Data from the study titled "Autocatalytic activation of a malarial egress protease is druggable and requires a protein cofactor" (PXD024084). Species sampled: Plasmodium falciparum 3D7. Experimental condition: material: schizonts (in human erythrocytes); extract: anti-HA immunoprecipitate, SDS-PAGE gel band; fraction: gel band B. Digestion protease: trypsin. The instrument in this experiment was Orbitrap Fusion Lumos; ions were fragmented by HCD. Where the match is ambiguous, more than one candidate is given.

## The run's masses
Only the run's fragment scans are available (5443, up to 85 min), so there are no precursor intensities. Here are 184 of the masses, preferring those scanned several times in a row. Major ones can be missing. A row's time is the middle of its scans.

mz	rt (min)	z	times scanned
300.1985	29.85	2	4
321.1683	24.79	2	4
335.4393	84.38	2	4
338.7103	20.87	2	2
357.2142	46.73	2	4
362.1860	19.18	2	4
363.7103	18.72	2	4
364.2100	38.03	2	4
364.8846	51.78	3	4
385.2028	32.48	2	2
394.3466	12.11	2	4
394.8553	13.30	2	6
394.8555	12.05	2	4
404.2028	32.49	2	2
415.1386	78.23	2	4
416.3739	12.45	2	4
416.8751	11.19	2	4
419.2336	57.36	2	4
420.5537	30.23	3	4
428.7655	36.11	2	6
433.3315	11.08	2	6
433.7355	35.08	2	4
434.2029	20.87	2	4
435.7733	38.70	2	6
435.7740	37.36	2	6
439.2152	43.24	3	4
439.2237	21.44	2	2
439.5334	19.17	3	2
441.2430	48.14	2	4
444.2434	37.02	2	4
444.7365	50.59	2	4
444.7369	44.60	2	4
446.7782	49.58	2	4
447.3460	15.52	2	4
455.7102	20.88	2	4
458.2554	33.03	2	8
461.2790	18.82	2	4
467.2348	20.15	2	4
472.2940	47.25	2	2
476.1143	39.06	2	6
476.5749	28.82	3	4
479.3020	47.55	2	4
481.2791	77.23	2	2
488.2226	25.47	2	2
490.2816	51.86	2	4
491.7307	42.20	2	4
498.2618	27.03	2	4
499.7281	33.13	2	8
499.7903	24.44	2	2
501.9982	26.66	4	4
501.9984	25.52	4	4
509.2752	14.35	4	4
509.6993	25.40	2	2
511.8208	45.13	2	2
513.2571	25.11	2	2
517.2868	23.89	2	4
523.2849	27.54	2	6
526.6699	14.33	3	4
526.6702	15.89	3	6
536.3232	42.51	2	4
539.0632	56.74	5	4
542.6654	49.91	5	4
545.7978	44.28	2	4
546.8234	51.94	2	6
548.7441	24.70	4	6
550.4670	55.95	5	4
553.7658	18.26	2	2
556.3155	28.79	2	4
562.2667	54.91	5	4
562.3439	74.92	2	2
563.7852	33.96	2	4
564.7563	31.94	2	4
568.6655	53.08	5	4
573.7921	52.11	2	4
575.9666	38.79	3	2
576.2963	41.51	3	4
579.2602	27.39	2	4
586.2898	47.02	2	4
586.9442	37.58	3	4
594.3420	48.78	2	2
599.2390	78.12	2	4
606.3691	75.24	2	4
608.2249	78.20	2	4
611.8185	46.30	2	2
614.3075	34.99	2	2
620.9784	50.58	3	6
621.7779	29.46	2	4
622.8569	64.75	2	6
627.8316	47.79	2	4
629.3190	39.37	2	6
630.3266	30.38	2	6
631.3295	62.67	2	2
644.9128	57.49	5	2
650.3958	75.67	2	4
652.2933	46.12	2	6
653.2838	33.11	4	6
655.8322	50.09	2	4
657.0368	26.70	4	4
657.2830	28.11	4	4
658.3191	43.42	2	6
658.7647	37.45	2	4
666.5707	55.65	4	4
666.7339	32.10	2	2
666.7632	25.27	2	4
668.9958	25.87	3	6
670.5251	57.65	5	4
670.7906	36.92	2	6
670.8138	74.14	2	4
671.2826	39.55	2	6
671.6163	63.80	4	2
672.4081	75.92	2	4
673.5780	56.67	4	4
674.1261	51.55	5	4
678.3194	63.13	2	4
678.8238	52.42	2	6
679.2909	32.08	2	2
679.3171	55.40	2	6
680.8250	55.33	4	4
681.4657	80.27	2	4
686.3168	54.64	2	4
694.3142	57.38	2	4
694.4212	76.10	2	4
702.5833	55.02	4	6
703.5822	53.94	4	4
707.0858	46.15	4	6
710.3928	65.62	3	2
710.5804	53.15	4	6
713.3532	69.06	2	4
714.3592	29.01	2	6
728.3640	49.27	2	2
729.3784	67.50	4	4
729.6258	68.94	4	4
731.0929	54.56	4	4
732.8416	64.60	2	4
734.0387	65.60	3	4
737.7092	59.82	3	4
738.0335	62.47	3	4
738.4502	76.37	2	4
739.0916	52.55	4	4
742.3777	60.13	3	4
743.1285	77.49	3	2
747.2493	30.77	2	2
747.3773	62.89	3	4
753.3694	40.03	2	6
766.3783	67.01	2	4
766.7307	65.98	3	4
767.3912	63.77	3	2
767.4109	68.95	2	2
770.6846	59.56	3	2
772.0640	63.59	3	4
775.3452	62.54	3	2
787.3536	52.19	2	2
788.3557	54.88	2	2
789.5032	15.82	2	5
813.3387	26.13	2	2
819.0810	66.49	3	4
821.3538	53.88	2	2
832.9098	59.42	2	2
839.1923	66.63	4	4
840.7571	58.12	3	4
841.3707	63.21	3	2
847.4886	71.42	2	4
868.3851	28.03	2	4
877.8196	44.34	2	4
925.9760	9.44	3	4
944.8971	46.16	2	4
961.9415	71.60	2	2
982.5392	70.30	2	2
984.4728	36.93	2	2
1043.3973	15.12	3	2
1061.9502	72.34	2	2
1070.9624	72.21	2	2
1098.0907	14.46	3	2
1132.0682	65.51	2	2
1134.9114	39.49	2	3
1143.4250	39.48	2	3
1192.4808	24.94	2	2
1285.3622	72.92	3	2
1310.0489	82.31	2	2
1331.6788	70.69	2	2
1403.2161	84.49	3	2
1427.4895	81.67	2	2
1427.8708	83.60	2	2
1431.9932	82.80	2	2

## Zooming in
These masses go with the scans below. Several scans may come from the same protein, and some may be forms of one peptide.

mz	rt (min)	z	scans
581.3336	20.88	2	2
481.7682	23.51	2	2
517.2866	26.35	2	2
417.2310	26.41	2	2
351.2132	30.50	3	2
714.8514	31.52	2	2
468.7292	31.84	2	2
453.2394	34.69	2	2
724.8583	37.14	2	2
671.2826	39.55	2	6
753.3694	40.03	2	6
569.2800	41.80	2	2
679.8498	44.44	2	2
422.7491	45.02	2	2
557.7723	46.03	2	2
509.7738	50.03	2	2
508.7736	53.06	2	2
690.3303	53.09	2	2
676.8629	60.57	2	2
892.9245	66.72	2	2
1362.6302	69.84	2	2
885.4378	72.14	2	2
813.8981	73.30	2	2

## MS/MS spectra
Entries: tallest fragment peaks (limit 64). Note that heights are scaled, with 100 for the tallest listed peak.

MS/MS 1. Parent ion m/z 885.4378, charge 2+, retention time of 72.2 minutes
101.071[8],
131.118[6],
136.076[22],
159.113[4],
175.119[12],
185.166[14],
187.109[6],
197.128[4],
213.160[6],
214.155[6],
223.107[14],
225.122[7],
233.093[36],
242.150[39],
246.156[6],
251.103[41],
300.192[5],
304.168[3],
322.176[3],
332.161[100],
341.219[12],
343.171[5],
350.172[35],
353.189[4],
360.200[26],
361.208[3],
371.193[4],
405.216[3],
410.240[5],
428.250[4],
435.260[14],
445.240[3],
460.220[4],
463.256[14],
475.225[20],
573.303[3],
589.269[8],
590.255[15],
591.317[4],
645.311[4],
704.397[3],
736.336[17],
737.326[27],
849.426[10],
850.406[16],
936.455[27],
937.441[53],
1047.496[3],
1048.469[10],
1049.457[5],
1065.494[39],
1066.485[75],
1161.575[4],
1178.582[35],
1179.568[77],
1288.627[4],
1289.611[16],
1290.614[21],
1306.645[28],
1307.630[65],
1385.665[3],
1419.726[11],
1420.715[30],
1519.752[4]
Fragment assignments:
| m/z | ion |
|---|---|
| 175.119 | y1 +R |
| 246.156 | y2 +A |
| 360.200 | y3 +N |
| 475.225 | y4 +D |
| 590.255 | y5 +N(+0.98) |
| 737.326 | y6 +F |
| 850.406 | y7 +L |
| 937.441 | y8 +S |
| 1066.485 | y9 +E |
| 1179.568 | y10 +L |
| 1307.630 | y11 +Q |
| 1420.715 | y12 +I |
| 251.103 | b2 +YS |
| 350.172 | b3 +V |
| 463.256 | b4 +I |
| 591.317 | b5 +Q |
| 704.397 | b6 +L |
| 343.171 | y3-NH3 |
| 460.220 | y8-H2O++ |
| 1048.469 | y9-H2O |
| 1049.457 | y9-NH3 |
| 1289.611 | y11-H2O |
| 1290.614 | y11-NH3 |
| 645.311 | y11-H2O++ |
| 233.093 | b2-H2O |
| 332.161 | b3-H2O |
| 445.240 | b4-H2O |
| 573.303 | b5-H2O |
| 223.107 | a2 |
| 322.176 | a3 |
| 435.260 | a4 |
| 159.113 | internal-SV-CO |
| 185.166 | internal-VI-CO |
| 187.109 | internal-SV |
| 213.160 | internal-VI |
| 214.155 | internal-IQ-CO |
| 242.150 | internal-IQ |
| 300.192 | internal-SVI |
| 341.219 | internal-VIQ |
| 371.193 | internal-QLE |
| 428.250 | internal-SVIQ |
| 101.071 | immonium Q |
| 136.076 | immonium Y |
Sequence: YSVIQLESLFN(+0.98)DNAR
Match confidence: 98%
Alternatives: none in contention
From: Serine-repeat antigen protein 6 (SERA6, Q9TY96)

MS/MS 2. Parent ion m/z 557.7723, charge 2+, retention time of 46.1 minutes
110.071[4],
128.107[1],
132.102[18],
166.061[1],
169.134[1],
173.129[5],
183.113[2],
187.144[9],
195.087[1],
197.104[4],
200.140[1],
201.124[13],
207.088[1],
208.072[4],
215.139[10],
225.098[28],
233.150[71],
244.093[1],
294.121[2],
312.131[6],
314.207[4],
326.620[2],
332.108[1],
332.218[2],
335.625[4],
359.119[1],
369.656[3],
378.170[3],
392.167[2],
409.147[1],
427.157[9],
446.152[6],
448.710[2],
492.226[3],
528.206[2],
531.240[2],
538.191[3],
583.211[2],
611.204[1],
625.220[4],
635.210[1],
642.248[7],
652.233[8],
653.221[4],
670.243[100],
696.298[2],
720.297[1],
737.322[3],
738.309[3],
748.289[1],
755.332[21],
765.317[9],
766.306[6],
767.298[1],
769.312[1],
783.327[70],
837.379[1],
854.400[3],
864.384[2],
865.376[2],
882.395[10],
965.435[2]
Fragment assignments:
| m/z | ion |
|---|---|
| 132.102 | y1 +L |
| 233.150 | y2 +T |
| 332.218 | y3 +V |
| 225.098 | b2 +SH |
| 312.131 | b3 +S |
| 427.157 | b4 +D |
| 670.243 | b6 +EN |
| 335.625 | b6++ |
| 783.327 | b7 +I |
| 392.167 | b7++ |
| 882.395 | b8 +V |
| 492.226 | b9++ +T |
| 215.139 | y2-H2O |
| 314.207 | y3-H2O |
| 207.088 | b2-H2O |
| 294.121 | b3-H2O |
| 409.147 | b4-H2O |
| 538.191 | b5-H2O |
| 652.233 | b6-H2O |
| 653.221 | b6-NH3 |
| 326.620 | b6-H2O++ |
| 765.317 | b7-H2O |
| 766.306 | b7-NH3 |
| 864.384 | b8-H2O |
| 865.376 | b8-NH3 |
| 965.435 | b9-H2O |
| 197.104 | a2 |
| 642.248 | a6 |
| 755.332 | a7 |
| 854.400 | a8 |
| 173.129 | internal-VT-CO |
| 183.113 | internal-VT-H2O |
| 201.124 | internal-VT |
| 244.093 | internal-EN |
| 332.108 | internal-SDE |
| 359.119 | internal-DEN |
| 446.152 | internal-SDEN |
| 110.071 | immonium H |
Sequence: SHSDENIVTL
Match confidence: 99%
Alternatives: none in contention
From: Serine-repeat antigen protein 6 (SERA6, Q9TY96)

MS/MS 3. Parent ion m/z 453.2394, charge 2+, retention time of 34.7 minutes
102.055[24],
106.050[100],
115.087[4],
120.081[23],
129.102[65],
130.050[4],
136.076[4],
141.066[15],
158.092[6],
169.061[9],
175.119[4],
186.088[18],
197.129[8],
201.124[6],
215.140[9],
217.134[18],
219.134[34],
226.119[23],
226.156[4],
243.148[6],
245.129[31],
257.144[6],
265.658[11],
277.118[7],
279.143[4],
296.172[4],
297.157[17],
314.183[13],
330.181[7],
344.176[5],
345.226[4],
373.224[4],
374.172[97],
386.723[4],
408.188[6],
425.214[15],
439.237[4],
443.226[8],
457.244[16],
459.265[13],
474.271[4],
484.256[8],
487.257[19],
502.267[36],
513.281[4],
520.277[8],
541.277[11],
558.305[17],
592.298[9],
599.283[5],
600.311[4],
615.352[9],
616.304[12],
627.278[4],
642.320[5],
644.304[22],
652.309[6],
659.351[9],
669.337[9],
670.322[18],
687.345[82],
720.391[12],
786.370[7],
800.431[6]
Fragment assignments:
| m/z | ion |
|---|---|
| 106.050 | y1 +S |
| 219.134 | y2 +I |
| 592.298 | y5 +PFE |
| 720.391 | y6 +K |
| 186.088 | b2 +AN |
| 314.183 | b3 +K |
| 558.305 | b5 +PF |
| 687.345 | b6 +E |
| 344.176 | b6++ |
| 800.431 | b7 +I |
| 201.124 | y2-H2O |
| 169.061 | b2-NH3 |
| 296.172 | b3-H2O |
| 297.157 | b3-NH3 |
| 541.277 | b5-NH3 |
| 669.337 | b6-H2O |
| 670.322 | b6-NH3 |
| 158.092 | a2 |
| 659.351 | a6 |
| 217.134 | internal-PF-CO |
| 226.156 | internal-KP |
| 245.129 | internal-PF |
| 277.118 | internal-FE |
| 373.224 | internal-KPF |
| 374.172 | internal-PFE |
| 487.257 | internal-PFEI |
| 502.267 | internal-KPFE |
| 102.055 | immonium E |
| 120.081 | immonium F |
Sequence: ANKPFEIS
Match confidence: 95%
Alternatives: none in contention
From: Serine-repeat antigen protein 6 (SERA6, Q9TY96)

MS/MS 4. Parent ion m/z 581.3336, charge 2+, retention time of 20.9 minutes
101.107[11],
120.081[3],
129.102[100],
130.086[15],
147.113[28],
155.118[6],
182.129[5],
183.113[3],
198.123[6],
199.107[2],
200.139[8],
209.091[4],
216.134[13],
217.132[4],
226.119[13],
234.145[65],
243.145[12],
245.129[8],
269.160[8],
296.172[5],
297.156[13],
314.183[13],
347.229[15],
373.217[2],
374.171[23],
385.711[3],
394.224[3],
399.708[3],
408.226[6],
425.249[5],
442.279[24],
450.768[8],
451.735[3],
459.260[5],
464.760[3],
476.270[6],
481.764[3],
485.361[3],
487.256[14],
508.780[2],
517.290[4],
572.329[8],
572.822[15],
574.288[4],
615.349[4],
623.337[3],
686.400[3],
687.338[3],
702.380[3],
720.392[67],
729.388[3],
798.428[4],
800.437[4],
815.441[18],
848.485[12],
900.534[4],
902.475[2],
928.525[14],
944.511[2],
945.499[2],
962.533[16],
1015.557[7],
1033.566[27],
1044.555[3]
Fragment assignments:
| m/z | ion |
|---|---|
| 147.113 | y1 +K |
| 234.145 | y2 +S |
| 347.229 | y3 +I |
| 476.270 | y4 +E |
| 623.337 | y5 +F |
| 720.392 | y6 +P |
| 848.485 | y7 +K |
| 962.533 | y8 +N |
| 481.764 | y8++ |
| 1033.566 | y9 +A |
| 517.290 | y9++ |
| 200.139 | b2 +KA |
| 314.183 | b3 +N |
| 442.279 | b4 +K |
| 686.400 | b6 +PF |
| 815.441 | b7 +E |
| 408.226 | b7++ |
| 928.525 | b8 +I |
| 464.760 | b8++ |
| 1015.557 | b9 +S |
| 129.102 | y1-H2O |
| 130.086 | y1-NH3 |
| 216.134 | y2-H2O |
| 702.380 | y6-H2O |
| 944.511 | y8-H2O |
| 945.499 | y8-NH3 |
| 508.780 | y9-NH3++ |
| 182.129 | b2-H2O |
| 183.113 | b2-NH3 |
| 296.172 | b3-H2O |
| 297.156 | b3-NH3 |
| 425.249 | b4-NH3 |
| 399.708 | b7-NH3++ |
| 101.107 | a1 |
| 900.534 | a8 |
| 572.329 | parent-H2O++ |
| 572.822 | parent-NH3++ |
| 217.132 | internal-PF-CO |
| 243.145 | internal-NK |
| 245.129 | internal-PF |
| 374.171 | internal-PFE |
| 487.256 | internal-PFEI |
| 574.288 | internal-PFEIS |
| 120.081 | immonium F |
Sequence: KANKPFEISK
Match confidence: 99%
Alternatives: none in contention
From: Serine-repeat antigen protein 6 (SERA6, Q9TY96)

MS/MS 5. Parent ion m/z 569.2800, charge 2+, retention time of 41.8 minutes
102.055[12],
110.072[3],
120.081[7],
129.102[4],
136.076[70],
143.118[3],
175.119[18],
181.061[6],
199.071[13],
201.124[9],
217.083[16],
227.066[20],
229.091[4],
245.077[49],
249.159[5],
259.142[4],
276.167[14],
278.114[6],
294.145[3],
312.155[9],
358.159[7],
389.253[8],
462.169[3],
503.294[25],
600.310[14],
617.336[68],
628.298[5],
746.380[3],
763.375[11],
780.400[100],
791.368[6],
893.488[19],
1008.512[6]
Fragment assignments:
| m/z | ion |
|---|---|
| 175.119 | y1 +R |
| 276.167 | y2 +T |
| 389.253 | y3 +L |
| 503.294 | y4 +N |
| 617.336 | y5 +N |
| 780.400 | y6 +Y |
| 893.488 | y7 +I |
| 1008.512 | y8 +D |
| 245.077 | b2 +ED |
| 358.159 | b3 +I |
| 259.142 | y2-NH3 |
| 600.310 | y5-NH3 |
| 763.375 | y6-NH3 |
| 227.066 | b2-H2O |
| 102.055 | a1 |
| 217.083 | a2 |
| 229.091 | internal-NN |
| 278.114 | internal-YN |
| 136.076 | immonium Y |
Sequence: EDIYNNLTR
Match confidence: 99%
Alternatives: none in contention
From: Serine-repeat antigen protein 6 (SERA6, Q9TY96)

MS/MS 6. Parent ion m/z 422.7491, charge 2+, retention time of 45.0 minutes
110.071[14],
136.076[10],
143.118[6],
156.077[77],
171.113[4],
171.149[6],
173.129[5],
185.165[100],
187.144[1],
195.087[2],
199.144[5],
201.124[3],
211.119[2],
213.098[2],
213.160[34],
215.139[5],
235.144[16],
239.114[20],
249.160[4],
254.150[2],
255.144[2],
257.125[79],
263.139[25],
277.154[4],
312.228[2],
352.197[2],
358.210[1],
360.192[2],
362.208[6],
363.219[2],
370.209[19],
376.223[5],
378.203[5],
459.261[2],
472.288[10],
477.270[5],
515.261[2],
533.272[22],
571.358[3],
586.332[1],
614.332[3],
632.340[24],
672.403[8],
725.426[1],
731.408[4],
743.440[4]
Fragment assignments:
| m/z | ion |
|---|---|
| 156.077 | y1 +H |
| 257.125 | y2 +T |
| 370.209 | y3 +I |
| 533.272 | y4 +Y |
| 632.340 | y5 +V |
| 731.408 | y6 +V |
| 213.160 | b2 +LV |
| 312.228 | b3 +V |
| 239.114 | y2-H2O |
| 352.197 | y3-H2O |
| 515.261 | y4-H2O |
| 614.332 | y5-H2O |
| 185.165 | a2 |
| 171.149 | internal-VV-CO |
| 187.144 | internal-IT-CO |
| 199.144 | internal-VV |
| 215.139 | internal-IT |
| 235.144 | internal-VY-CO |
| 249.160 | internal-YI-CO |
| 263.139 | internal-VY |
| 277.154 | internal-YI |
| 360.192 | internal-YIT-H2O |
| 362.208 | internal-VVY |
| 376.223 | internal-VYI |
| 378.203 | internal-YIT |
| 477.270 | internal-VYIT |
| 110.071 | immonium H |
| 136.076 | immonium Y |
Sequence: LVVYITH
Match confidence: 99%
Alternatives: none in contention
From: Serine-repeat antigen protein 6 (SERA6, Q9TY96)

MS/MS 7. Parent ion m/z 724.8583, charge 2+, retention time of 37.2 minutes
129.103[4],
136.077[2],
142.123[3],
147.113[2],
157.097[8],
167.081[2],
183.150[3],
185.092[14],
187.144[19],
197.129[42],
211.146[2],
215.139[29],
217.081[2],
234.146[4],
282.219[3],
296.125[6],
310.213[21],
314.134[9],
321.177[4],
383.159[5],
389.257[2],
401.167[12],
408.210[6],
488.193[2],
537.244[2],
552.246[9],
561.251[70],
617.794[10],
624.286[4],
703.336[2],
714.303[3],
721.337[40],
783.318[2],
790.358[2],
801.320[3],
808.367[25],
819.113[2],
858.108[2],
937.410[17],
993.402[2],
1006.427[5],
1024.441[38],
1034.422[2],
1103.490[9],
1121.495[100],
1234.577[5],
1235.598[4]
Fragment assignments:
| m/z | ion |
|---|---|
| 147.113 | y1 +K |
| 234.146 | y2 +S |
| 321.177 | y3 +S |
| 408.210 | y4 +S |
| 624.286 | y6 +SE |
| 721.337 | y7 +P |
| 808.367 | y8 +S |
| 937.410 | y9 +E |
| 1024.441 | y10 +S |
| 1121.495 | y11 +P |
| 561.251 | y11++ |
| 1234.577 | y12 +L |
| 617.794 | y12++ |
| 215.139 | b2 +LT |
| 129.103 | y1-H2O |
| 790.358 | y8-H2O |
| 1006.427 | y10-H2O |
| 1103.490 | y11-H2O |
| 552.246 | y11-H2O++ |
| 197.129 | b2-H2O |
| 310.213 | b3-H2O |
| 187.144 | a2 |
| 157.097 | internal-PS-CO |
| 167.081 | internal-PS-H2O |
| 183.150 | internal-LP-CO |
| 185.092 | internal-PS |
| 211.146 | internal-LP |
| 217.081 | internal-SE |
| 296.125 | internal-PSE-H2O |
| 314.134 | internal-PSE |
| 401.167 | internal-PSES |
Sequence: LTLPSESPSESSSK
Match confidence: 99%
Alternatives: none in contention
From: Serine-repeat antigen protein 6 (SERA6, Q9TY96)

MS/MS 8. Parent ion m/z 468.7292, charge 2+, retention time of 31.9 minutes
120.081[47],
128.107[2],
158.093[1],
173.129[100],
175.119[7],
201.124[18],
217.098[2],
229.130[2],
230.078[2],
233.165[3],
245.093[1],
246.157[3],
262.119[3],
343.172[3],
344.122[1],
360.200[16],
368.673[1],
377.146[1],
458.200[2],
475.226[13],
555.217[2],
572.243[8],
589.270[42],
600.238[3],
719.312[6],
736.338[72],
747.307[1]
Compared with scan 1, this peptide measures about 833.42 Da lighter. Recurring here: that scan's y1, y2, y3 and y4.
Fragment assignments:
| m/z | ion |
|---|---|
| 175.119 | y1 +R |
| 246.157 | y2 +A |
| 360.200 | y3 +N |
| 475.226 | y4 +D |
| 589.270 | y5 +N |
| 736.338 | y6 +F |
| 368.673 | y6++ |
| 201.124 | b2 +SL |
| 158.093 | y1-NH3 |
| 229.130 | y2-NH3 |
| 343.172 | y3-NH3 |
| 458.200 | y4-NH3 |
| 572.243 | y5-NH3 |
| 719.312 | y6-NH3 |
| 173.129 | a2 |
| 230.078 | internal-ND |
| 262.119 | internal-FN |
| 344.122 | internal-NDN |
| 377.146 | internal-FND |
| 120.081 | immonium F |
Sequence: SLFNDNAR
Match confidence: 99%
Alternatives: none in contention
From: Serine-repeat antigen protein 6 (SERA6, Q9TY96)

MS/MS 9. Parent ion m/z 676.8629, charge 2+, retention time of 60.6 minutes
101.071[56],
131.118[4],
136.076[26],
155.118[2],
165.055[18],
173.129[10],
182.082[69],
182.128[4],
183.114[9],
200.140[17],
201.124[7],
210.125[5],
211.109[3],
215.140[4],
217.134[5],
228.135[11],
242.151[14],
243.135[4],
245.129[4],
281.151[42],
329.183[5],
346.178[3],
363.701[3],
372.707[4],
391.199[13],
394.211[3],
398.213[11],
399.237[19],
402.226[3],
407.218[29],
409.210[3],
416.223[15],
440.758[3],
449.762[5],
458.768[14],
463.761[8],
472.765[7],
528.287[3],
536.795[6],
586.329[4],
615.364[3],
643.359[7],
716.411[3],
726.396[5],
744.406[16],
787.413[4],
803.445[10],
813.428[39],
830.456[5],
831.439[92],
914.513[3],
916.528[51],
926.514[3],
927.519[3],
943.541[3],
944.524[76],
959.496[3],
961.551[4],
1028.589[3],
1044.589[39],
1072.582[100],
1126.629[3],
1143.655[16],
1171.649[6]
Fragment assignments:
| m/z | ion |
|---|---|
| 182.082 | y1 +Y |
| 281.151 | y2 +V |
| 409.210 | y3 +Q |
| 243.135 | b2 +LE |
| 399.237 | b3 +R |
| 643.359 | b5 +PF |
| 744.406 | b6 +T |
| 372.707 | b6++ |
| 831.439 | b7 +S |
| 416.223 | b7++ |
| 944.524 | b8 +I |
| 472.765 | b8++ |
| 1072.582 | b9 +Q |
| 536.795 | b9++ |
| 1171.649 | b10 +V |
| 586.329 | b10++ |
| 391.199 | y3-H2O |
| 726.396 | b6-H2O |
| 363.701 | b6-H2O++ |
| 813.428 | b7-H2O |
| 407.218 | b7-H2O++ |
| 926.514 | b8-H2O |
| 463.761 | b8-H2O++ |
| 528.287 | b9-NH3++ |
| 215.140 | a2 |
| 615.364 | a5 |
| 716.411 | a6 |
| 803.445 | a7 |
| 916.528 | a8 |
| 1044.589 | a9 |
| 1143.655 | a10 |
| 173.129 | internal-SI-CO |
| 183.114 | internal-SI-H2O |
| 200.140 | internal-QV-CO |
| 201.124 | internal-SI |
| 217.134 | internal-PF-CO |
| 228.135 | internal-QV |
| 242.151 | internal-IQ |
| 245.129 | internal-PF |
| 329.183 | internal-SIQ |
| 346.178 | internal-PFT |
| 101.071 | immonium Q |
| 136.076 | immonium Y |
| 927.519 | b8-H2O isotope |
Sequence: LERPFTSIQVY
Match confidence: 99%
Alternatives: none in contention
From: Serine-repeat antigen protein 6 (SERA6, Q9TY96)

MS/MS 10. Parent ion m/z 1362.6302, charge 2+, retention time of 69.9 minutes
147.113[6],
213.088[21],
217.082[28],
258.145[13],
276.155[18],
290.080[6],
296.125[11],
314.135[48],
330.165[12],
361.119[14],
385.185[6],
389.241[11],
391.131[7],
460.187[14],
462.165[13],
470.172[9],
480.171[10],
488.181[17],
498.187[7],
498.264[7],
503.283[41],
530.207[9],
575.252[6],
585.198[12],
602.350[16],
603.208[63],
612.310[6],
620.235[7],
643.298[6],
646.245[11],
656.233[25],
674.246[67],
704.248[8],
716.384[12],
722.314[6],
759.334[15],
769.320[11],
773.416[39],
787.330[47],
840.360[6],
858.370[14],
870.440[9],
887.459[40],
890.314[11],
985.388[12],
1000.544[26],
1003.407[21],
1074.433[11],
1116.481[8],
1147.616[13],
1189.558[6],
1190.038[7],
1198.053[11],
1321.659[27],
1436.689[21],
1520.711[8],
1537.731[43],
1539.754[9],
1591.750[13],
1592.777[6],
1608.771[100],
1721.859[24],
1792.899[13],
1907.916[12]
Fragment assignments: -
Sequence: unidentified

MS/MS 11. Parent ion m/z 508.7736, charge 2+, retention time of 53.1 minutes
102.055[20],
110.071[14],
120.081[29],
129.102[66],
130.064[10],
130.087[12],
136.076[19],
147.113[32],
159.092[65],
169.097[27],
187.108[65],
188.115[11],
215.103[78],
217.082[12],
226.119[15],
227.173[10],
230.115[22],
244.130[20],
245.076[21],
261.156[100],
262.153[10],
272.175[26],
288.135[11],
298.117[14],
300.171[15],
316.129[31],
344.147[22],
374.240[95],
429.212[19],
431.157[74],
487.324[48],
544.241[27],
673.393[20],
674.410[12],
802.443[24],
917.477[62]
Fragment assignments:
| m/z | ion |
|---|---|
| 147.113 | y1 +K |
| 261.156 | y2 +N |
| 374.240 | y3 +L |
| 487.324 | y4 +I |
| 802.443 | y6 +EW |
| 917.477 | y7 +D |
| 215.103 | b2 +VD |
| 344.147 | b3 +E |
| 129.102 | y1-H2O |
| 130.087 | y1-NH3 |
| 244.130 | y2-NH3 |
| 187.108 | a2 |
| 217.082 | internal-DE-CO |
| 227.173 | internal-IL |
| 245.076 | internal-DE |
| 272.175 | internal-WI-CO |
| 288.135 | internal-EW-CO |
| 298.117 | internal-EW-H2O |
| 300.171 | internal-WI |
| 316.129 | internal-EW |
| 429.212 | internal-EWI |
| 431.157 | internal-DEW |
| 544.241 | internal-DEWI |
| 102.055 | immonium E |
| 159.092 | immonium W |
Sequence: VDEWILNK
Match confidence: 99%
Alternatives: none in contention
From: Serine-repeat antigen protein 6 (SERA6, Q9TY96)

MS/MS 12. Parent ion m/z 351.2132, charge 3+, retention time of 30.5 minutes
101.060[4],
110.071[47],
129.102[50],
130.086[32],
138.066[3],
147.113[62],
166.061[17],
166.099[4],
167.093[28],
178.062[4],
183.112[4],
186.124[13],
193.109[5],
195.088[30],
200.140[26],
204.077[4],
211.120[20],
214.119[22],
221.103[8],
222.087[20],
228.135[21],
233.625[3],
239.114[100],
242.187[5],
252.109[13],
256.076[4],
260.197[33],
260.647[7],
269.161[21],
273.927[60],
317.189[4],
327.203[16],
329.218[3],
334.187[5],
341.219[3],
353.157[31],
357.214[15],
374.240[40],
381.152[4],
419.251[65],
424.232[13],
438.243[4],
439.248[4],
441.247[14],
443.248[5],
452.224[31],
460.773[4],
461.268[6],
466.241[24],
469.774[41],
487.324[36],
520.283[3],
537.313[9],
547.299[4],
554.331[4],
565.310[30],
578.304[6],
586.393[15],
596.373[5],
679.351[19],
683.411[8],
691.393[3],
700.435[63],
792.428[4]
Fragment assignments:
| m/z | ion |
|---|---|
| 147.113 | y1 +K |
| 260.197 | y2 +L |
| 374.240 | y3 +N |
| 487.324 | y4 +L |
| 586.393 | y5 +V |
| 700.435 | y6 +N |
| 419.251 | y7++ +H |
| 469.774 | y8++ +T |
| 466.241 | b4 |
| 233.625 | b4++ |
| 565.310 | b5 +V |
| 129.102 | y1-H2O |
| 130.086 | y1-NH3 |
| 242.187 | y2-H2O |
| 357.214 | y3-NH3 |
| 683.411 | y6-NH3 |
| 460.773 | y8-H2O++ |
| 334.187 | b3-H2O |
| 547.299 | b5-H2O |
| 438.243 | a4 |
| 537.313 | a5 |
| 186.124 | internal-NV-CO |
| 200.140 | internal-LN-CO |
| 211.120 | internal-TH-CO |
| 214.119 | internal-NV |
| 221.103 | internal-TH-H2O |
| 228.135 | internal-LN |
| 239.114 | internal-TH |
| 252.109 | internal-HN |
| 327.203 | internal-NVL |
| 341.219 | internal-LNL |
| 353.157 | internal-THN |
| 441.247 | internal-NVLN |
| 452.224 | internal-THNV |
| 110.071 | immonium H |
Sequence: ITHNVLNLK
Match confidence: 99%
Alternatives: none in contention
From: Serine-repeat antigen protein 6 (SERA6, Q9TY96)

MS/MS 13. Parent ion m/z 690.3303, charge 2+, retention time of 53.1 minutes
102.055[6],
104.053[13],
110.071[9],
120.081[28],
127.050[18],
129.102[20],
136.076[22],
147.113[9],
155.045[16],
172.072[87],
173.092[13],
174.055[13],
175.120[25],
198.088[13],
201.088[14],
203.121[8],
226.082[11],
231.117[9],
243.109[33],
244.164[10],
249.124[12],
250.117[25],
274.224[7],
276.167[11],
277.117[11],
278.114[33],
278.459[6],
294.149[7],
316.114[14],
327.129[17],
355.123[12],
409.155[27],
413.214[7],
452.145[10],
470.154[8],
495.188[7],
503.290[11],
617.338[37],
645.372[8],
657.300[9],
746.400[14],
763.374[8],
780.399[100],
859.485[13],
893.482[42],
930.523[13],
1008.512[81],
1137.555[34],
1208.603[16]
Against scan 5, the neutral mass is about 242.10 Da heavier. Recurring here: scan 5's y1, y2, y4, y5, y6, y7 and y8.
Fragment assignments:
| m/z | ion |
|---|---|
| 175.120 | y1 +R |
| 276.167 | y2 +T |
| 503.290 | y4 +NL |
| 617.338 | y5 +N |
| 780.399 | y6 +Y |
| 893.482 | y7 +I |
| 1008.512 | y8 +D |
| 1137.555 | y9 +E |
| 1208.603 | y10 +A |
| 172.072 | b2 +GN |
| 243.109 | b3 +A |
| 763.374 | y6-NH3 |
| 155.045 | b2-NH3 |
| 226.082 | b3-NH3 |
| 355.123 | b4-NH3 |
| 470.154 | b5-NH3 |
| 173.092 | internal-AE-CO |
| 201.088 | internal-AE |
| 250.117 | internal-YN-CO |
| 278.114 | internal-YN |
| 316.114 | internal-AED |
| 102.055 | immonium E |
| 136.076 | immonium Y |
Sequence: GNAEDIYNNLTR
Match confidence: 99%
Alternatives: none in contention
From: Serine-repeat antigen protein 6 (SERA6, Q9TY96)

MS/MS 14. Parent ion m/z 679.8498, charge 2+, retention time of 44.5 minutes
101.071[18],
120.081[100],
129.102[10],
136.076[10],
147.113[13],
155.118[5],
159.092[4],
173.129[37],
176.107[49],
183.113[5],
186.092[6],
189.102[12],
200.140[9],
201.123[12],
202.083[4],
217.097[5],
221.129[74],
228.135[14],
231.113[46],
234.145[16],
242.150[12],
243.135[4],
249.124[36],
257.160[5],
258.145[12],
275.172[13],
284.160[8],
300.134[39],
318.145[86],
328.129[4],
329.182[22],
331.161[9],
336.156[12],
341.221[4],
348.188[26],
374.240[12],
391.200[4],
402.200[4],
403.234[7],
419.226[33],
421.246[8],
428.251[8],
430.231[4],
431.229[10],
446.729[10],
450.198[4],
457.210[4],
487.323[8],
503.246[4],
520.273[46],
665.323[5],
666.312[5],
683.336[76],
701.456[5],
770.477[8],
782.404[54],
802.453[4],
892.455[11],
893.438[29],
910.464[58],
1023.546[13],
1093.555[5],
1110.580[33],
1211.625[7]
Fragment assignments:
| m/z | ion |
|---|---|
| 147.113 | y1 +K |
| 234.145 | y2 +S |
| 348.188 | y3 +N |
| 419.226 | y4 +A |
| 520.273 | y5 +T |
| 683.336 | y6 +Y |
| 782.404 | y7 +V |
| 910.464 | y8 +Q |
| 1023.546 | y9 +I |
| 1110.580 | y10 +S |
| 1211.625 | y11 +T |
| 249.124 | b2 +FT |
| 336.156 | b3 +S |
| 129.102 | y1-H2O |
| 331.161 | y3-NH3 |
| 402.200 | y4-NH3 |
| 503.246 | y5-NH3 |
| 665.323 | y6-H2O |
| 666.312 | y6-NH3 |
| 892.455 | y8-H2O |
| 893.438 | y8-NH3 |
| 446.729 | y8-H2O++ |
| 1093.555 | y10-NH3 |
| 231.113 | b2-H2O |
| 318.145 | b3-H2O |
| 431.229 | b4-H2O |
| 221.129 | a2 |
| 173.129 | internal-SI-CO |
| 183.113 | internal-SI-H2O |
| 200.140 | internal-QV-CO |
| 201.123 | internal-SI |
| 202.083 | internal-NS |
| 228.135 | internal-QV |
| 242.150 | internal-IQ |
| 329.182 | internal-SIQ |
| 341.221 | internal-IQV |
| 391.200 | internal-QVY |
| 428.251 | internal-SIQV |
| 430.231 | internal-TSIQ |
| 450.198 | internal-YTAN |
| 101.071 | immonium Q |
| 120.081 | immonium F |
| 136.076 | immonium Y |
Sequence: FTSIQVYTANSK
Match confidence: 99%
Alternatives: none in contention
From: Serine-repeat antigen protein 6 (SERA6, Q9TY96)

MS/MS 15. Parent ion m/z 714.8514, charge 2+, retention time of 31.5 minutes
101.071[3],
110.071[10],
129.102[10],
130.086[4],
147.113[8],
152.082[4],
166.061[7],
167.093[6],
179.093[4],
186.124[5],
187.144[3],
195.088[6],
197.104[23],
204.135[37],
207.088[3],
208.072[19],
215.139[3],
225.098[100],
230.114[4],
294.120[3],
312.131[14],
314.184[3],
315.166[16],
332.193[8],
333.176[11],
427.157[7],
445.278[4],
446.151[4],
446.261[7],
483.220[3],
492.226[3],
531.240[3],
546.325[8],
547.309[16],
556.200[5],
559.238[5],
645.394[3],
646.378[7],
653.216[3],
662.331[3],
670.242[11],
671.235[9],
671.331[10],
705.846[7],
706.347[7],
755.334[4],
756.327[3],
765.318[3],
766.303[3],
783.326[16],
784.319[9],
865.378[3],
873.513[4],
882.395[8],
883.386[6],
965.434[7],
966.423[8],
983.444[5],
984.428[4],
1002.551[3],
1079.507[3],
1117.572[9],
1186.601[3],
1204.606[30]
Relative to scan 2, this peptide measures about 314.16 Da heavier. Shared peaks include that scan's b2, b3, b4, b6, b7, b8 and b9++. Moved by the same mass: that scan's y1 to 446.261 (y4 here), y2 to 547.309 (y5 here), y3 to 646.378 (y6 here).
Fragment assignments:
| m/z | ion |
|---|---|
| 147.113 | y1 +K |
| 204.135 | y2 +G |
| 333.176 | y3 +Q(+0.98) |
| 446.261 | y4 +L |
| 547.309 | y5 +T |
| 646.378 | y6 +V |
| 873.513 | y8 +NI |
| 1002.551 | y9 +E |
| 1117.572 | y10 +D |
| 1204.606 | y11 +S |
| 671.331 | y12++ +H |
| 225.098 | b2 +SH |
| 312.131 | b3 +S |
| 427.157 | b4 +D |
| 556.200 | b5 +E |
| 670.242 | b6 +N |
| 783.326 | b7 +I |
| 882.395 | b8 +V |
| 983.444 | b9 +T |
| 492.226 | b9++ |
| 129.102 | y1-H2O |
| 130.086 | y1-NH3 |
| 186.124 | y2-H2O |
| 315.166 | y3-H2O |
| 1186.601 | y11-H2O |
| 662.331 | y12-H2O++ |
| 207.088 | b2-H2O |
| 294.120 | b3-H2O |
| 653.216 | b6-NH3 |
| 765.318 | b7-H2O |
| 766.303 | b7-NH3 |
| 865.378 | b8-NH3 |
| 965.434 | b9-H2O |
| 966.423 | b9-NH3 |
| 483.220 | b9-H2O++ |
| 1079.507 | b10-NH3 |
| 197.104 | a2 |
| 755.334 | a7 |
| 705.846 | parent-H2O++ |
| 187.144 | internal-TL-CO |
| 215.139 | internal-TL |
| 446.151 | internal-SDEN |
| 110.071 | immonium H |
| 706.347 | parent-H2O++ isotope |
Sequence: SHSDENIVTLQ(+0.98)GK
Match confidence: 75%
Alternatives: none in contention
From: Serine-repeat antigen protein 6 (SERA6, Q9TY96), if the peptide is right

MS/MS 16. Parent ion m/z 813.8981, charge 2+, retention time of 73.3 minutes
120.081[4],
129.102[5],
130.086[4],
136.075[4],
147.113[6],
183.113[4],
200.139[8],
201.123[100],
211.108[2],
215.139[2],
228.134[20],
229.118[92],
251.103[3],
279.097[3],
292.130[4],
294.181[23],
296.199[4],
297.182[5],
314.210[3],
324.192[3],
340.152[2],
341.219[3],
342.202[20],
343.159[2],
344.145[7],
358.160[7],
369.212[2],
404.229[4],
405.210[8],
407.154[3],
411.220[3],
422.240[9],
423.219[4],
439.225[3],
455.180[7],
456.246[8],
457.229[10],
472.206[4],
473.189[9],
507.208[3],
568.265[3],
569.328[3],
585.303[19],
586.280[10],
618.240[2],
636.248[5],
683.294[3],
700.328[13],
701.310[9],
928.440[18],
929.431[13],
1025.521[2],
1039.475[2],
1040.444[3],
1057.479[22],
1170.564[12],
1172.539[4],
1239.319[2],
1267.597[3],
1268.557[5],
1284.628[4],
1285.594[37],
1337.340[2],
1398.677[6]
Fragment assignments:
| m/z | ion |
|---|---|
| 147.113 | y1 +K |
| 294.181 | y2 +F |
| 422.240 | y3 +Q |
| 585.303 | y4 +Y |
| 700.328 | y5 +D |
| 928.440 | y7 +DL |
| 1057.479 | y8 +E |
| 1170.564 | y9 +L |
| 1285.594 | y10 +N(+0.98) |
| 1398.677 | y11 +I |
| 229.118 | b2 +DL |
| 342.202 | b3 +I |
| 457.229 | b4 +N(+0.98) |
| 129.102 | y1-H2O |
| 130.086 | y1-NH3 |
| 404.229 | y3-H2O |
| 405.210 | y3-NH3 |
| 1039.475 | y8-H2O |
| 1268.557 | y10-NH3 |
| 211.108 | b2-H2O |
| 324.192 | b3-H2O |
| 201.123 | a2 |
| 314.210 | a3 |
| 251.103 | internal-DY-CO |
| 279.097 | internal-DY |
| 292.130 | internal-YQ |
| 340.152 | internal-N(+0.98)LE-H2O |
| 344.145 | internal-DLD |
| 358.160 | internal-N(+0.98)LE |
| 407.154 | internal-DYQ |
| 473.189 | internal-N(+0.98)LED |
| 507.208 | internal-DLDY |
| 120.081 | immonium F |
| 136.075 | immonium Y |
Sequence: DLIN(+0.98)LEDLDYQFK
Match confidence: 99%
Alternatives: none in contention
From: Serine-repeat antigen protein 6 (SERA6, Q9TY96)

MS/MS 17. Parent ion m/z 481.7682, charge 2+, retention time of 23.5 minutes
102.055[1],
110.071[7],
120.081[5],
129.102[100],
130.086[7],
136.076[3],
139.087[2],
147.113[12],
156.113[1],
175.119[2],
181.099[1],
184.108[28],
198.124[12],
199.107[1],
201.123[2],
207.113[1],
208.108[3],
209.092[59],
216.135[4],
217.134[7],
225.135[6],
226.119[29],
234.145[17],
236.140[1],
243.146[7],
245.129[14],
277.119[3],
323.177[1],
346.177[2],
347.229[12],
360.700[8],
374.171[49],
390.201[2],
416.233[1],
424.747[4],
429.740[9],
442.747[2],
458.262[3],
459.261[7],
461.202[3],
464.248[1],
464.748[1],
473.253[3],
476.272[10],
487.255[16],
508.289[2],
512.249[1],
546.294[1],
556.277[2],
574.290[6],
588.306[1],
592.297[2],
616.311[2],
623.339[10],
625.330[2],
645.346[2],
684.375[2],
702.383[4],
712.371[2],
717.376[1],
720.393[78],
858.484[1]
Against scan 4, this peptide measures about 199.13 Da lighter. Recurring here: that scan's y1, y2, y3, y4, y5 and y6. Moved by the same mass: that scan's b4 to 243.146 (b2 here), b7 to 616.311 (b5 here).
Fragment assignments:
| m/z | ion |
|---|---|
| 147.113 | y1 +K |
| 234.145 | y2 +S |
| 347.229 | y3 +I |
| 476.272 | y4 +E |
| 623.339 | y5 +F |
| 720.393 | y6 +P |
| 360.700 | y6++ |
| 424.747 | y7++ +K |
| 243.146 | b2 +NK |
| 616.311 | b5 +PFE |
| 129.102 | y1-H2O |
| 130.086 | y1-NH3 |
| 216.135 | y2-H2O |
| 458.262 | y4-H2O |
| 702.383 | y6-H2O |
| 416.233 | y7-NH3++ |
| 225.135 | b2-H2O |
| 226.119 | b2-NH3 |
| 712.371 | b6-NH3 |
| 473.253 | parent-NH3++ |
| 374.171 | internal-PFE |
| 390.201 | internal-FEI |
| 487.255 | internal-PFEI |
| 574.290 | internal-PFEIS |
| 102.055 | immonium E |
| 120.081 | immonium F |
Sequence: NKPFEISK
Match confidence: 99%
Alternatives: none in contention
From: Serine-repeat antigen protein 6 (SERA6, Q9TY96)

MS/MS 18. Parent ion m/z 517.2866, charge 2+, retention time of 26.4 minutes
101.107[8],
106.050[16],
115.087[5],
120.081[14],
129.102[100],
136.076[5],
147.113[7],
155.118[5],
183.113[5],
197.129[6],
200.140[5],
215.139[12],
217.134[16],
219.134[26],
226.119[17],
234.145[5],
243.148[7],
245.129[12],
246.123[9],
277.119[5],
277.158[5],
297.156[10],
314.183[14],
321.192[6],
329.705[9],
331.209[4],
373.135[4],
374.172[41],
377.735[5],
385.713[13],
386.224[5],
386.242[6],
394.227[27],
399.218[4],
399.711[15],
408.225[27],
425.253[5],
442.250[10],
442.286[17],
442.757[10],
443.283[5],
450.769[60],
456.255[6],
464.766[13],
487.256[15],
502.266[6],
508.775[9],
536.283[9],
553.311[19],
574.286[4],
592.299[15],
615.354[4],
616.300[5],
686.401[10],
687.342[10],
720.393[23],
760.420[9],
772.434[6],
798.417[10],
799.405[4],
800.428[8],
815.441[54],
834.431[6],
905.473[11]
Against scan 4, this peptide measures about 128.09 Da lighter. Shared peaks include scan 4's b2, b3, b6, b7, b7++ and b8++. Moved by the same mass: that scan's y2 to 106.050 (y1 here), y3 to 219.134 (y2 here), y6 to 592.299 (y5 here), y7 to 720.393 (y6 here), y8 to 834.431 (y7 here).
Fragment assignments:
| m/z | ion |
|---|---|
| 106.050 | y1 +S |
| 219.134 | y2 +I |
| 592.299 | y5 +PFE |
| 720.393 | y6 +K |
| 834.431 | y7 +N |
| 905.473 | y8 +A |
| 200.140 | b2 +KA |
| 314.183 | b3 +N |
| 686.401 | b6 +KPF |
| 815.441 | b7 +E |
| 408.225 | b7++ |
| 464.766 | b8++ +I |
| 574.286 | y5-H2O |
| 183.113 | b2-NH3 |
| 297.156 | b3-NH3 |
| 425.253 | b4-NH3 |
| 798.417 | b7-NH3 |
| 399.218 | b7-H2O++ |
| 399.711 | b7-NH3++ |
| 456.255 | b8-NH3++ |
| 101.107 | a1 |
| 508.775 | parent-NH3++ |
| 374.172 | internal-PFE |
| 487.256 | internal-PFEI |
| 502.266 | internal-KPFE |
| 120.081 | immonium F |
Sequence: KANKPFEIS
Match confidence: 99%
Alternatives: none in contention
From: Serine-repeat antigen protein 6 (SERA6, Q9TY96)

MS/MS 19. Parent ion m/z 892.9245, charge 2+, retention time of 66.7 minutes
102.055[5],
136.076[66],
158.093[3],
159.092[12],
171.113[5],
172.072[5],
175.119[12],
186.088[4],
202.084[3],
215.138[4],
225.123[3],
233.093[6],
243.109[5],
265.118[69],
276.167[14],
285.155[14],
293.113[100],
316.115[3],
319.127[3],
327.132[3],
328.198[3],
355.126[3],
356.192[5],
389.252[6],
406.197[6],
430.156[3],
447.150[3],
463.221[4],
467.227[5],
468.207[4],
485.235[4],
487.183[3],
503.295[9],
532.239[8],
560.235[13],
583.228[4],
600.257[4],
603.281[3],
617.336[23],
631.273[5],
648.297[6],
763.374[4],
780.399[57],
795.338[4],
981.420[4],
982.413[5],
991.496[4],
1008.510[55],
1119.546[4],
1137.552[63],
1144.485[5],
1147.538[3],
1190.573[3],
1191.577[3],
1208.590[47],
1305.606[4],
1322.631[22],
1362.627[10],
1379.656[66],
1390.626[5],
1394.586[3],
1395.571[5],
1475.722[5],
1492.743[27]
Relative to scan 13, the neutral mass is about 405.19 Da heavier. The peaks in common include scan 13's y1, y2, y4, y5, y6, y8, y9 and y10. Shifted by that mass: that scan's b3 to 648.297 (b6 here).
Fragment assignments:
| m/z | ion |
|---|---|
| 175.119 | y1 +R |
| 276.167 | y2 +T |
| 389.252 | y3 +L |
| 503.295 | y4 +N |
| 617.336 | y5 +N |
| 780.399 | y6 +Y |
| 1008.510 | y8 +DI |
| 1137.552 | y9 +E |
| 1208.590 | y10 +A |
| 1322.631 | y11 +N |
| 1379.656 | y12 +G |
| 1492.743 | y13 +L |
| 293.113 | b2 +YE |
| 406.197 | b3 +L |
| 463.221 | b4 +G |
| 648.297 | b6 +NA |
| 158.093 | y1-NH3 |
| 763.374 | y6-NH3 |
| 1119.546 | y9-H2O |
| 1190.573 | y10-H2O |
| 1305.606 | y11-NH3 |
| 1362.627 | y12-NH3 |
| 1475.722 | y13-NH3 |
| 560.235 | b5-NH3 |
| 631.273 | b6-NH3 |
| 265.118 | a2 |
| 171.113 | internal-LG |
| 172.072 | internal-GN |
| 186.088 | internal-NA |
| 215.138 | internal-LT |
| 243.109 | internal-GNA |
| 285.155 | internal-LGN |
| 316.115 | internal-AED |
| 356.192 | internal-LGNA |
| 430.156 | internal-NAED |
| 102.055 | immonium E |
| 136.076 | immonium Y |
| 1191.577 | y10-H2O isotope |
Sequence: YELGNAEDIYNNLTR
Match confidence: 99%
Alternatives: none in contention
From: Serine-repeat antigen protein 6 (SERA6, Q9TY96)

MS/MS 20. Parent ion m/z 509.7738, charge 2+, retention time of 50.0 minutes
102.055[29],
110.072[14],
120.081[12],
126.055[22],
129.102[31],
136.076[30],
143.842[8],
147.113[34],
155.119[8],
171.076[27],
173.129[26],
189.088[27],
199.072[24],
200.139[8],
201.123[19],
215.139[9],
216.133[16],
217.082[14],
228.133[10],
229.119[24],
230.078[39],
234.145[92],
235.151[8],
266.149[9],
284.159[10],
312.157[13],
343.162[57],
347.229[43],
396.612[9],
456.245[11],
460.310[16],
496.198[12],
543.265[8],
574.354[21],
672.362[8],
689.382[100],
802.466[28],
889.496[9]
Fragment assignments:
| m/z | ion |
|---|---|
| 147.113 | y1 +K |
| 234.145 | y2 +S |
| 347.229 | y3 +L |
| 460.310 | y4 +I |
| 574.354 | y5 +N |
| 689.382 | y6 +D |
| 802.466 | y7 +I |
| 889.496 | y8 +S |
| 217.082 | b2 +ES |
| 129.102 | y1-H2O |
| 216.133 | y2-H2O |
| 672.362 | y6-NH3 |
| 199.072 | b2-H2O |
| 312.157 | b3-H2O |
| 102.055 | a1 |
| 189.088 | a2 |
| 173.129 | internal-SI-CO |
| 200.139 | internal-NI-CO |
| 201.123 | internal-SI |
| 228.133 | internal-NI |
| 229.119 | internal-ID |
| 230.078 | internal-DN |
| 343.162 | internal-IDN |
| 456.245 | internal-IDNI |
| 235.151 | y2 isotope |
Sequence: ESIDNILSK
Match confidence: 99%
Alternatives: none in contention
From: Serine-repeat antigen protein 6 (SERA6, Q9TY96)

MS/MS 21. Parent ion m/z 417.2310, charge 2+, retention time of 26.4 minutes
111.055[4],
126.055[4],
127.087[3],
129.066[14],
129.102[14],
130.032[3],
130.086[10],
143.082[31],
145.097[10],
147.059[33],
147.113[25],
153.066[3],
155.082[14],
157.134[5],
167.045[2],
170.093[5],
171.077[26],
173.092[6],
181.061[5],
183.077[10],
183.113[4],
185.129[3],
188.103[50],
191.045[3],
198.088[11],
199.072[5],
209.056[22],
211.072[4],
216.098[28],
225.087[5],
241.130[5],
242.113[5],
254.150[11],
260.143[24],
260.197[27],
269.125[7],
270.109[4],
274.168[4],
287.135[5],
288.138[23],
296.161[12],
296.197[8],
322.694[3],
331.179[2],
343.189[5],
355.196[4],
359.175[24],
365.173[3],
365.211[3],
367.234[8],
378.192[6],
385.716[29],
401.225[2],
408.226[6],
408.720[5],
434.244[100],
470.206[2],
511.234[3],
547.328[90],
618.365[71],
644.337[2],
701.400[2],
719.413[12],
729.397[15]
Fragment assignments:
| m/z | ion |
|---|---|
| 147.113 | y1 +K |
| 260.197 | y2 +I |
| 434.244 | y3 +C(+71.04) |
| 547.328 | y4 +I |
| 274.168 | y4++ |
| 618.365 | y5 +A |
| 719.413 | y6 +T |
| 216.098 | b2 +NT |
| 287.135 | b3 +A |
| 129.102 | y1-H2O |
| 130.086 | y1-NH3 |
| 701.400 | y6-H2O |
| 198.088 | b2-H2O |
| 199.072 | b2-NH3 |
| 269.125 | b3-H2O |
| 270.109 | b3-NH3 |
| 188.103 | a2 |
| 408.226 | parent-H2O++ |
| 408.720 | parent-NH3++ |
| 145.097 | internal-TA-CO |
| 155.082 | internal-TA-H2O |
| 157.134 | internal-AI-CO |
| 173.092 | internal-TA |
| 185.129 | internal-AI |
| 260.143 | internal-IC(+71.04)-CO |
| 288.138 | internal-IC(+71.04) |
| 359.175 | internal-AIC(+71.04) |
| 401.225 | internal-IC(+71.04)I |
Sequence: NTAIC(+71.04)IK
Match confidence: 90%
Alternatives: none in contention
From: Serine-repeat antigen protein 6 (SERA6, Q9TY96)

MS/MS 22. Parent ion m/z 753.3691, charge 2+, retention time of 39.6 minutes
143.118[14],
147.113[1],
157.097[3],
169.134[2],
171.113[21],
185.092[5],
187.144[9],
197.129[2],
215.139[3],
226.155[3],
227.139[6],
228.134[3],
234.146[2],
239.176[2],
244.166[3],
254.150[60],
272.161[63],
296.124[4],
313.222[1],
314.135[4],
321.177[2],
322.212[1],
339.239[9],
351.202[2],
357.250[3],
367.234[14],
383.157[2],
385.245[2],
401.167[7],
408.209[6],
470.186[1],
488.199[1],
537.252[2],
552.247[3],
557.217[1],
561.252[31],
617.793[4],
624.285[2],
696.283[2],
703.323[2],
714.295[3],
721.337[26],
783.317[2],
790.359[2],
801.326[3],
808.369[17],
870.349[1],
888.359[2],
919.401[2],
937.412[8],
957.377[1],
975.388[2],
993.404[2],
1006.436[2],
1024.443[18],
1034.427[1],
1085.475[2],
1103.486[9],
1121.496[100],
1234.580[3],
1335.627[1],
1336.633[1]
Compared with scan 7, the neutral mass is about 57.02 Da heavier. Shared peaks include that scan's y7, y8, y9, y10, y11, y11++, y12 and y12++. Moved by the same mass: that scan's b2 to 272.161 (b3 here).
Fragment assignments:
| m/z | ion |
|---|---|
| 147.113 | y1 +K |
| 234.146 | y2 +S |
| 321.177 | y3 +S |
| 408.209 | y4 +S |
| 537.252 | y5 +E |
| 624.285 | y6 +S |
| 721.337 | y7 +P |
| 808.369 | y8 +S |
| 937.412 | y9 +E |
| 1024.443 | y10 +S |
| 1121.496 | y11 +P |
| 561.252 | y11++ |
| 1234.580 | y12 +L |
| 617.793 | y12++ |
| 1335.627 | y13 +T |
| 171.113 | b2 +GL |
| 272.161 | b3 +T |
| 385.245 | b4 +L |
| 703.323 | y7-H2O |
| 790.359 | y8-H2O |
| 919.401 | y9-H2O |
| 1006.436 | y10-H2O |
| 1103.486 | y11-H2O |
| 552.247 | y11-H2O++ |
| 254.150 | b3-H2O |
| 367.234 | b4-H2O |
| 143.118 | a2 |
| 244.166 | a3 |
| 357.250 | a4 |
| 157.097 | internal-PS-CO |
| 185.092 | internal-PS |
| 187.144 | internal-LT-CO |
| 197.129 | internal-LT-H2O |
| 215.139 | internal-LT |
| 296.124 | internal-PSE-H2O |
| 314.135 | internal-PSE |
| 401.167 | internal-PSES |
| 488.199 | internal-PSESS |
| 1336.633 | y13 isotope |
Sequence: GLTLPSESPSESSSK
Match confidence: 99%
Alternatives: none in contention
From: Serine-repeat antigen protein 6 (SERA6, Q9TY96)

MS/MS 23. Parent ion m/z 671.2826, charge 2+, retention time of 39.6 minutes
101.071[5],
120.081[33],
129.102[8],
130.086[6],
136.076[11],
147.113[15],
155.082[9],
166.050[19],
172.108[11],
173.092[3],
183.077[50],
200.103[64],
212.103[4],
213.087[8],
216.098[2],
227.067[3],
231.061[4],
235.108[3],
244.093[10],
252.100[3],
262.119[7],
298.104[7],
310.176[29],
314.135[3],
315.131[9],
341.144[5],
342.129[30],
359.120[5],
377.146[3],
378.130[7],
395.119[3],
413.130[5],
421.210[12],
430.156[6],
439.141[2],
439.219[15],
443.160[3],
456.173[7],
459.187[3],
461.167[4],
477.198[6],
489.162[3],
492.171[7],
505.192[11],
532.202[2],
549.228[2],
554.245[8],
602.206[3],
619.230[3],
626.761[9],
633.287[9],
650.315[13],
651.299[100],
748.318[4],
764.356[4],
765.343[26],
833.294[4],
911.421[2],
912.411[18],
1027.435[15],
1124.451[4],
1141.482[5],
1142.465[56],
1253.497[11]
Fragment assignments:
| m/z | ion |
|---|---|
| 147.113 | y1 +K |
| 310.176 | y2 +Y |
| 439.219 | y3 +E |
| 554.245 | y4 +N(+0.98) |
| 651.299 | y5 +P |
| 765.343 | y6 +N |
| 912.411 | y7 +F |
| 1027.435 | y8 +D |
| 1142.465 | y9 +D |
| 200.103 | b2 +AQ |
| 315.131 | b3 +D |
| 430.156 | b4 +D |
| 129.102 | y1-H2O |
| 130.086 | y1-NH3 |
| 421.210 | y3-H2O |
| 633.287 | y5-H2O |
| 748.318 | y6-NH3 |
| 1124.451 | y9-H2O |
| 1253.497 | y10-NH3 |
| 626.761 | y10-H2O++ |
| 183.077 | b2-NH3 |
| 298.104 | b3-NH3 |
| 413.130 | b4-NH3 |
| 172.108 | a2 |
| 212.103 | internal-NP |
| 213.087 | internal-PN(+0.98) |
| 216.098 | internal-QD-CO |
| 231.061 | internal-DD |
| 244.093 | internal-QD |
| 262.119 | internal-FN |
| 342.129 | internal-PN(+0.98)E |
| 359.120 | internal-QDD |
| 377.146 | internal-DFN |
| 378.130 | internal-DDF |
| 456.173 | internal-NPN(+0.98)E |
| 492.171 | internal-DDFN |
| 505.192 | internal-PN(+0.98)EY |
| 101.071 | immonium Q |
| 120.081 | immonium F |
| 136.076 | immonium Y |
Sequence: AQDDFNPN(+0.98)EYK
Match confidence: 99%
Alternatives: none in contention
From: Serine-repeat antigen protein 6 (SERA6, Q9TY96)

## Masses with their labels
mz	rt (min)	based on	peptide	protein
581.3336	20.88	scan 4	KANKPFEISK	SERA6
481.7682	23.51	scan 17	NKPFEISK	SERA6
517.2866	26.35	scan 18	KANKPFEIS	SERA6
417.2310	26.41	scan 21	NTAIC(+71.04)IK	SERA6
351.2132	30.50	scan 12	ITHNVLNLK	SERA6
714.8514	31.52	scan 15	SHSDENIVTLQ(+0.98)GK (uncertain)	SERA6, if the peptide is right
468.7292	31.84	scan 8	SLFNDNAR	SERA6
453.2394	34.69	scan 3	ANKPFEIS	SERA6
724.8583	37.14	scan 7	LTLPSESPSESSSK	SERA6
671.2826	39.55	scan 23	AQDDFNPN(+0.98)EYK	SERA6
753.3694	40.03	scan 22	GLTLPSESPSESSSK	SERA6
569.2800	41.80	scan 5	EDIYNNLTR	SERA6
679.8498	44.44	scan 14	FTSIQVYTANSK	SERA6
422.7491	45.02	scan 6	LVVYITH	SERA6
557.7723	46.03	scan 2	SHSDENIVTL	SERA6
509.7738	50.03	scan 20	ESIDNILSK	SERA6
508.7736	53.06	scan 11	VDEWILNK	SERA6
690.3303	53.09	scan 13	GNAEDIYNNLTR	SERA6
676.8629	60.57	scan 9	LERPFTSIQVY	SERA6
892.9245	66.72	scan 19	YELGNAEDIYNNLTR	SERA6
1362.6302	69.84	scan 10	not assigned	-
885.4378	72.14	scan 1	YSVIQLESLFN(+0.98)DNAR	SERA6
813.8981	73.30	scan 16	DLIN(+0.98)LEDLDYQFK	SERA6

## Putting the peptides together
- Scans 1, 2, 3, 4, 5, 6, 7, 8, 9, 11, 12, 13, 14, 16, 17, 18, 19, 20, 21, 22 and 23: 21 peptides of Serine-repeat antigen protein 6 (SERA6, Q9TY96). These scans cover residues 210-224, 245-257, 282-297, 369-379, 382-390, 394-416, 438-452, 456-465, 471-477, 479-486 and 488-502 of its 1031 residues. Scan 15 may belong here too.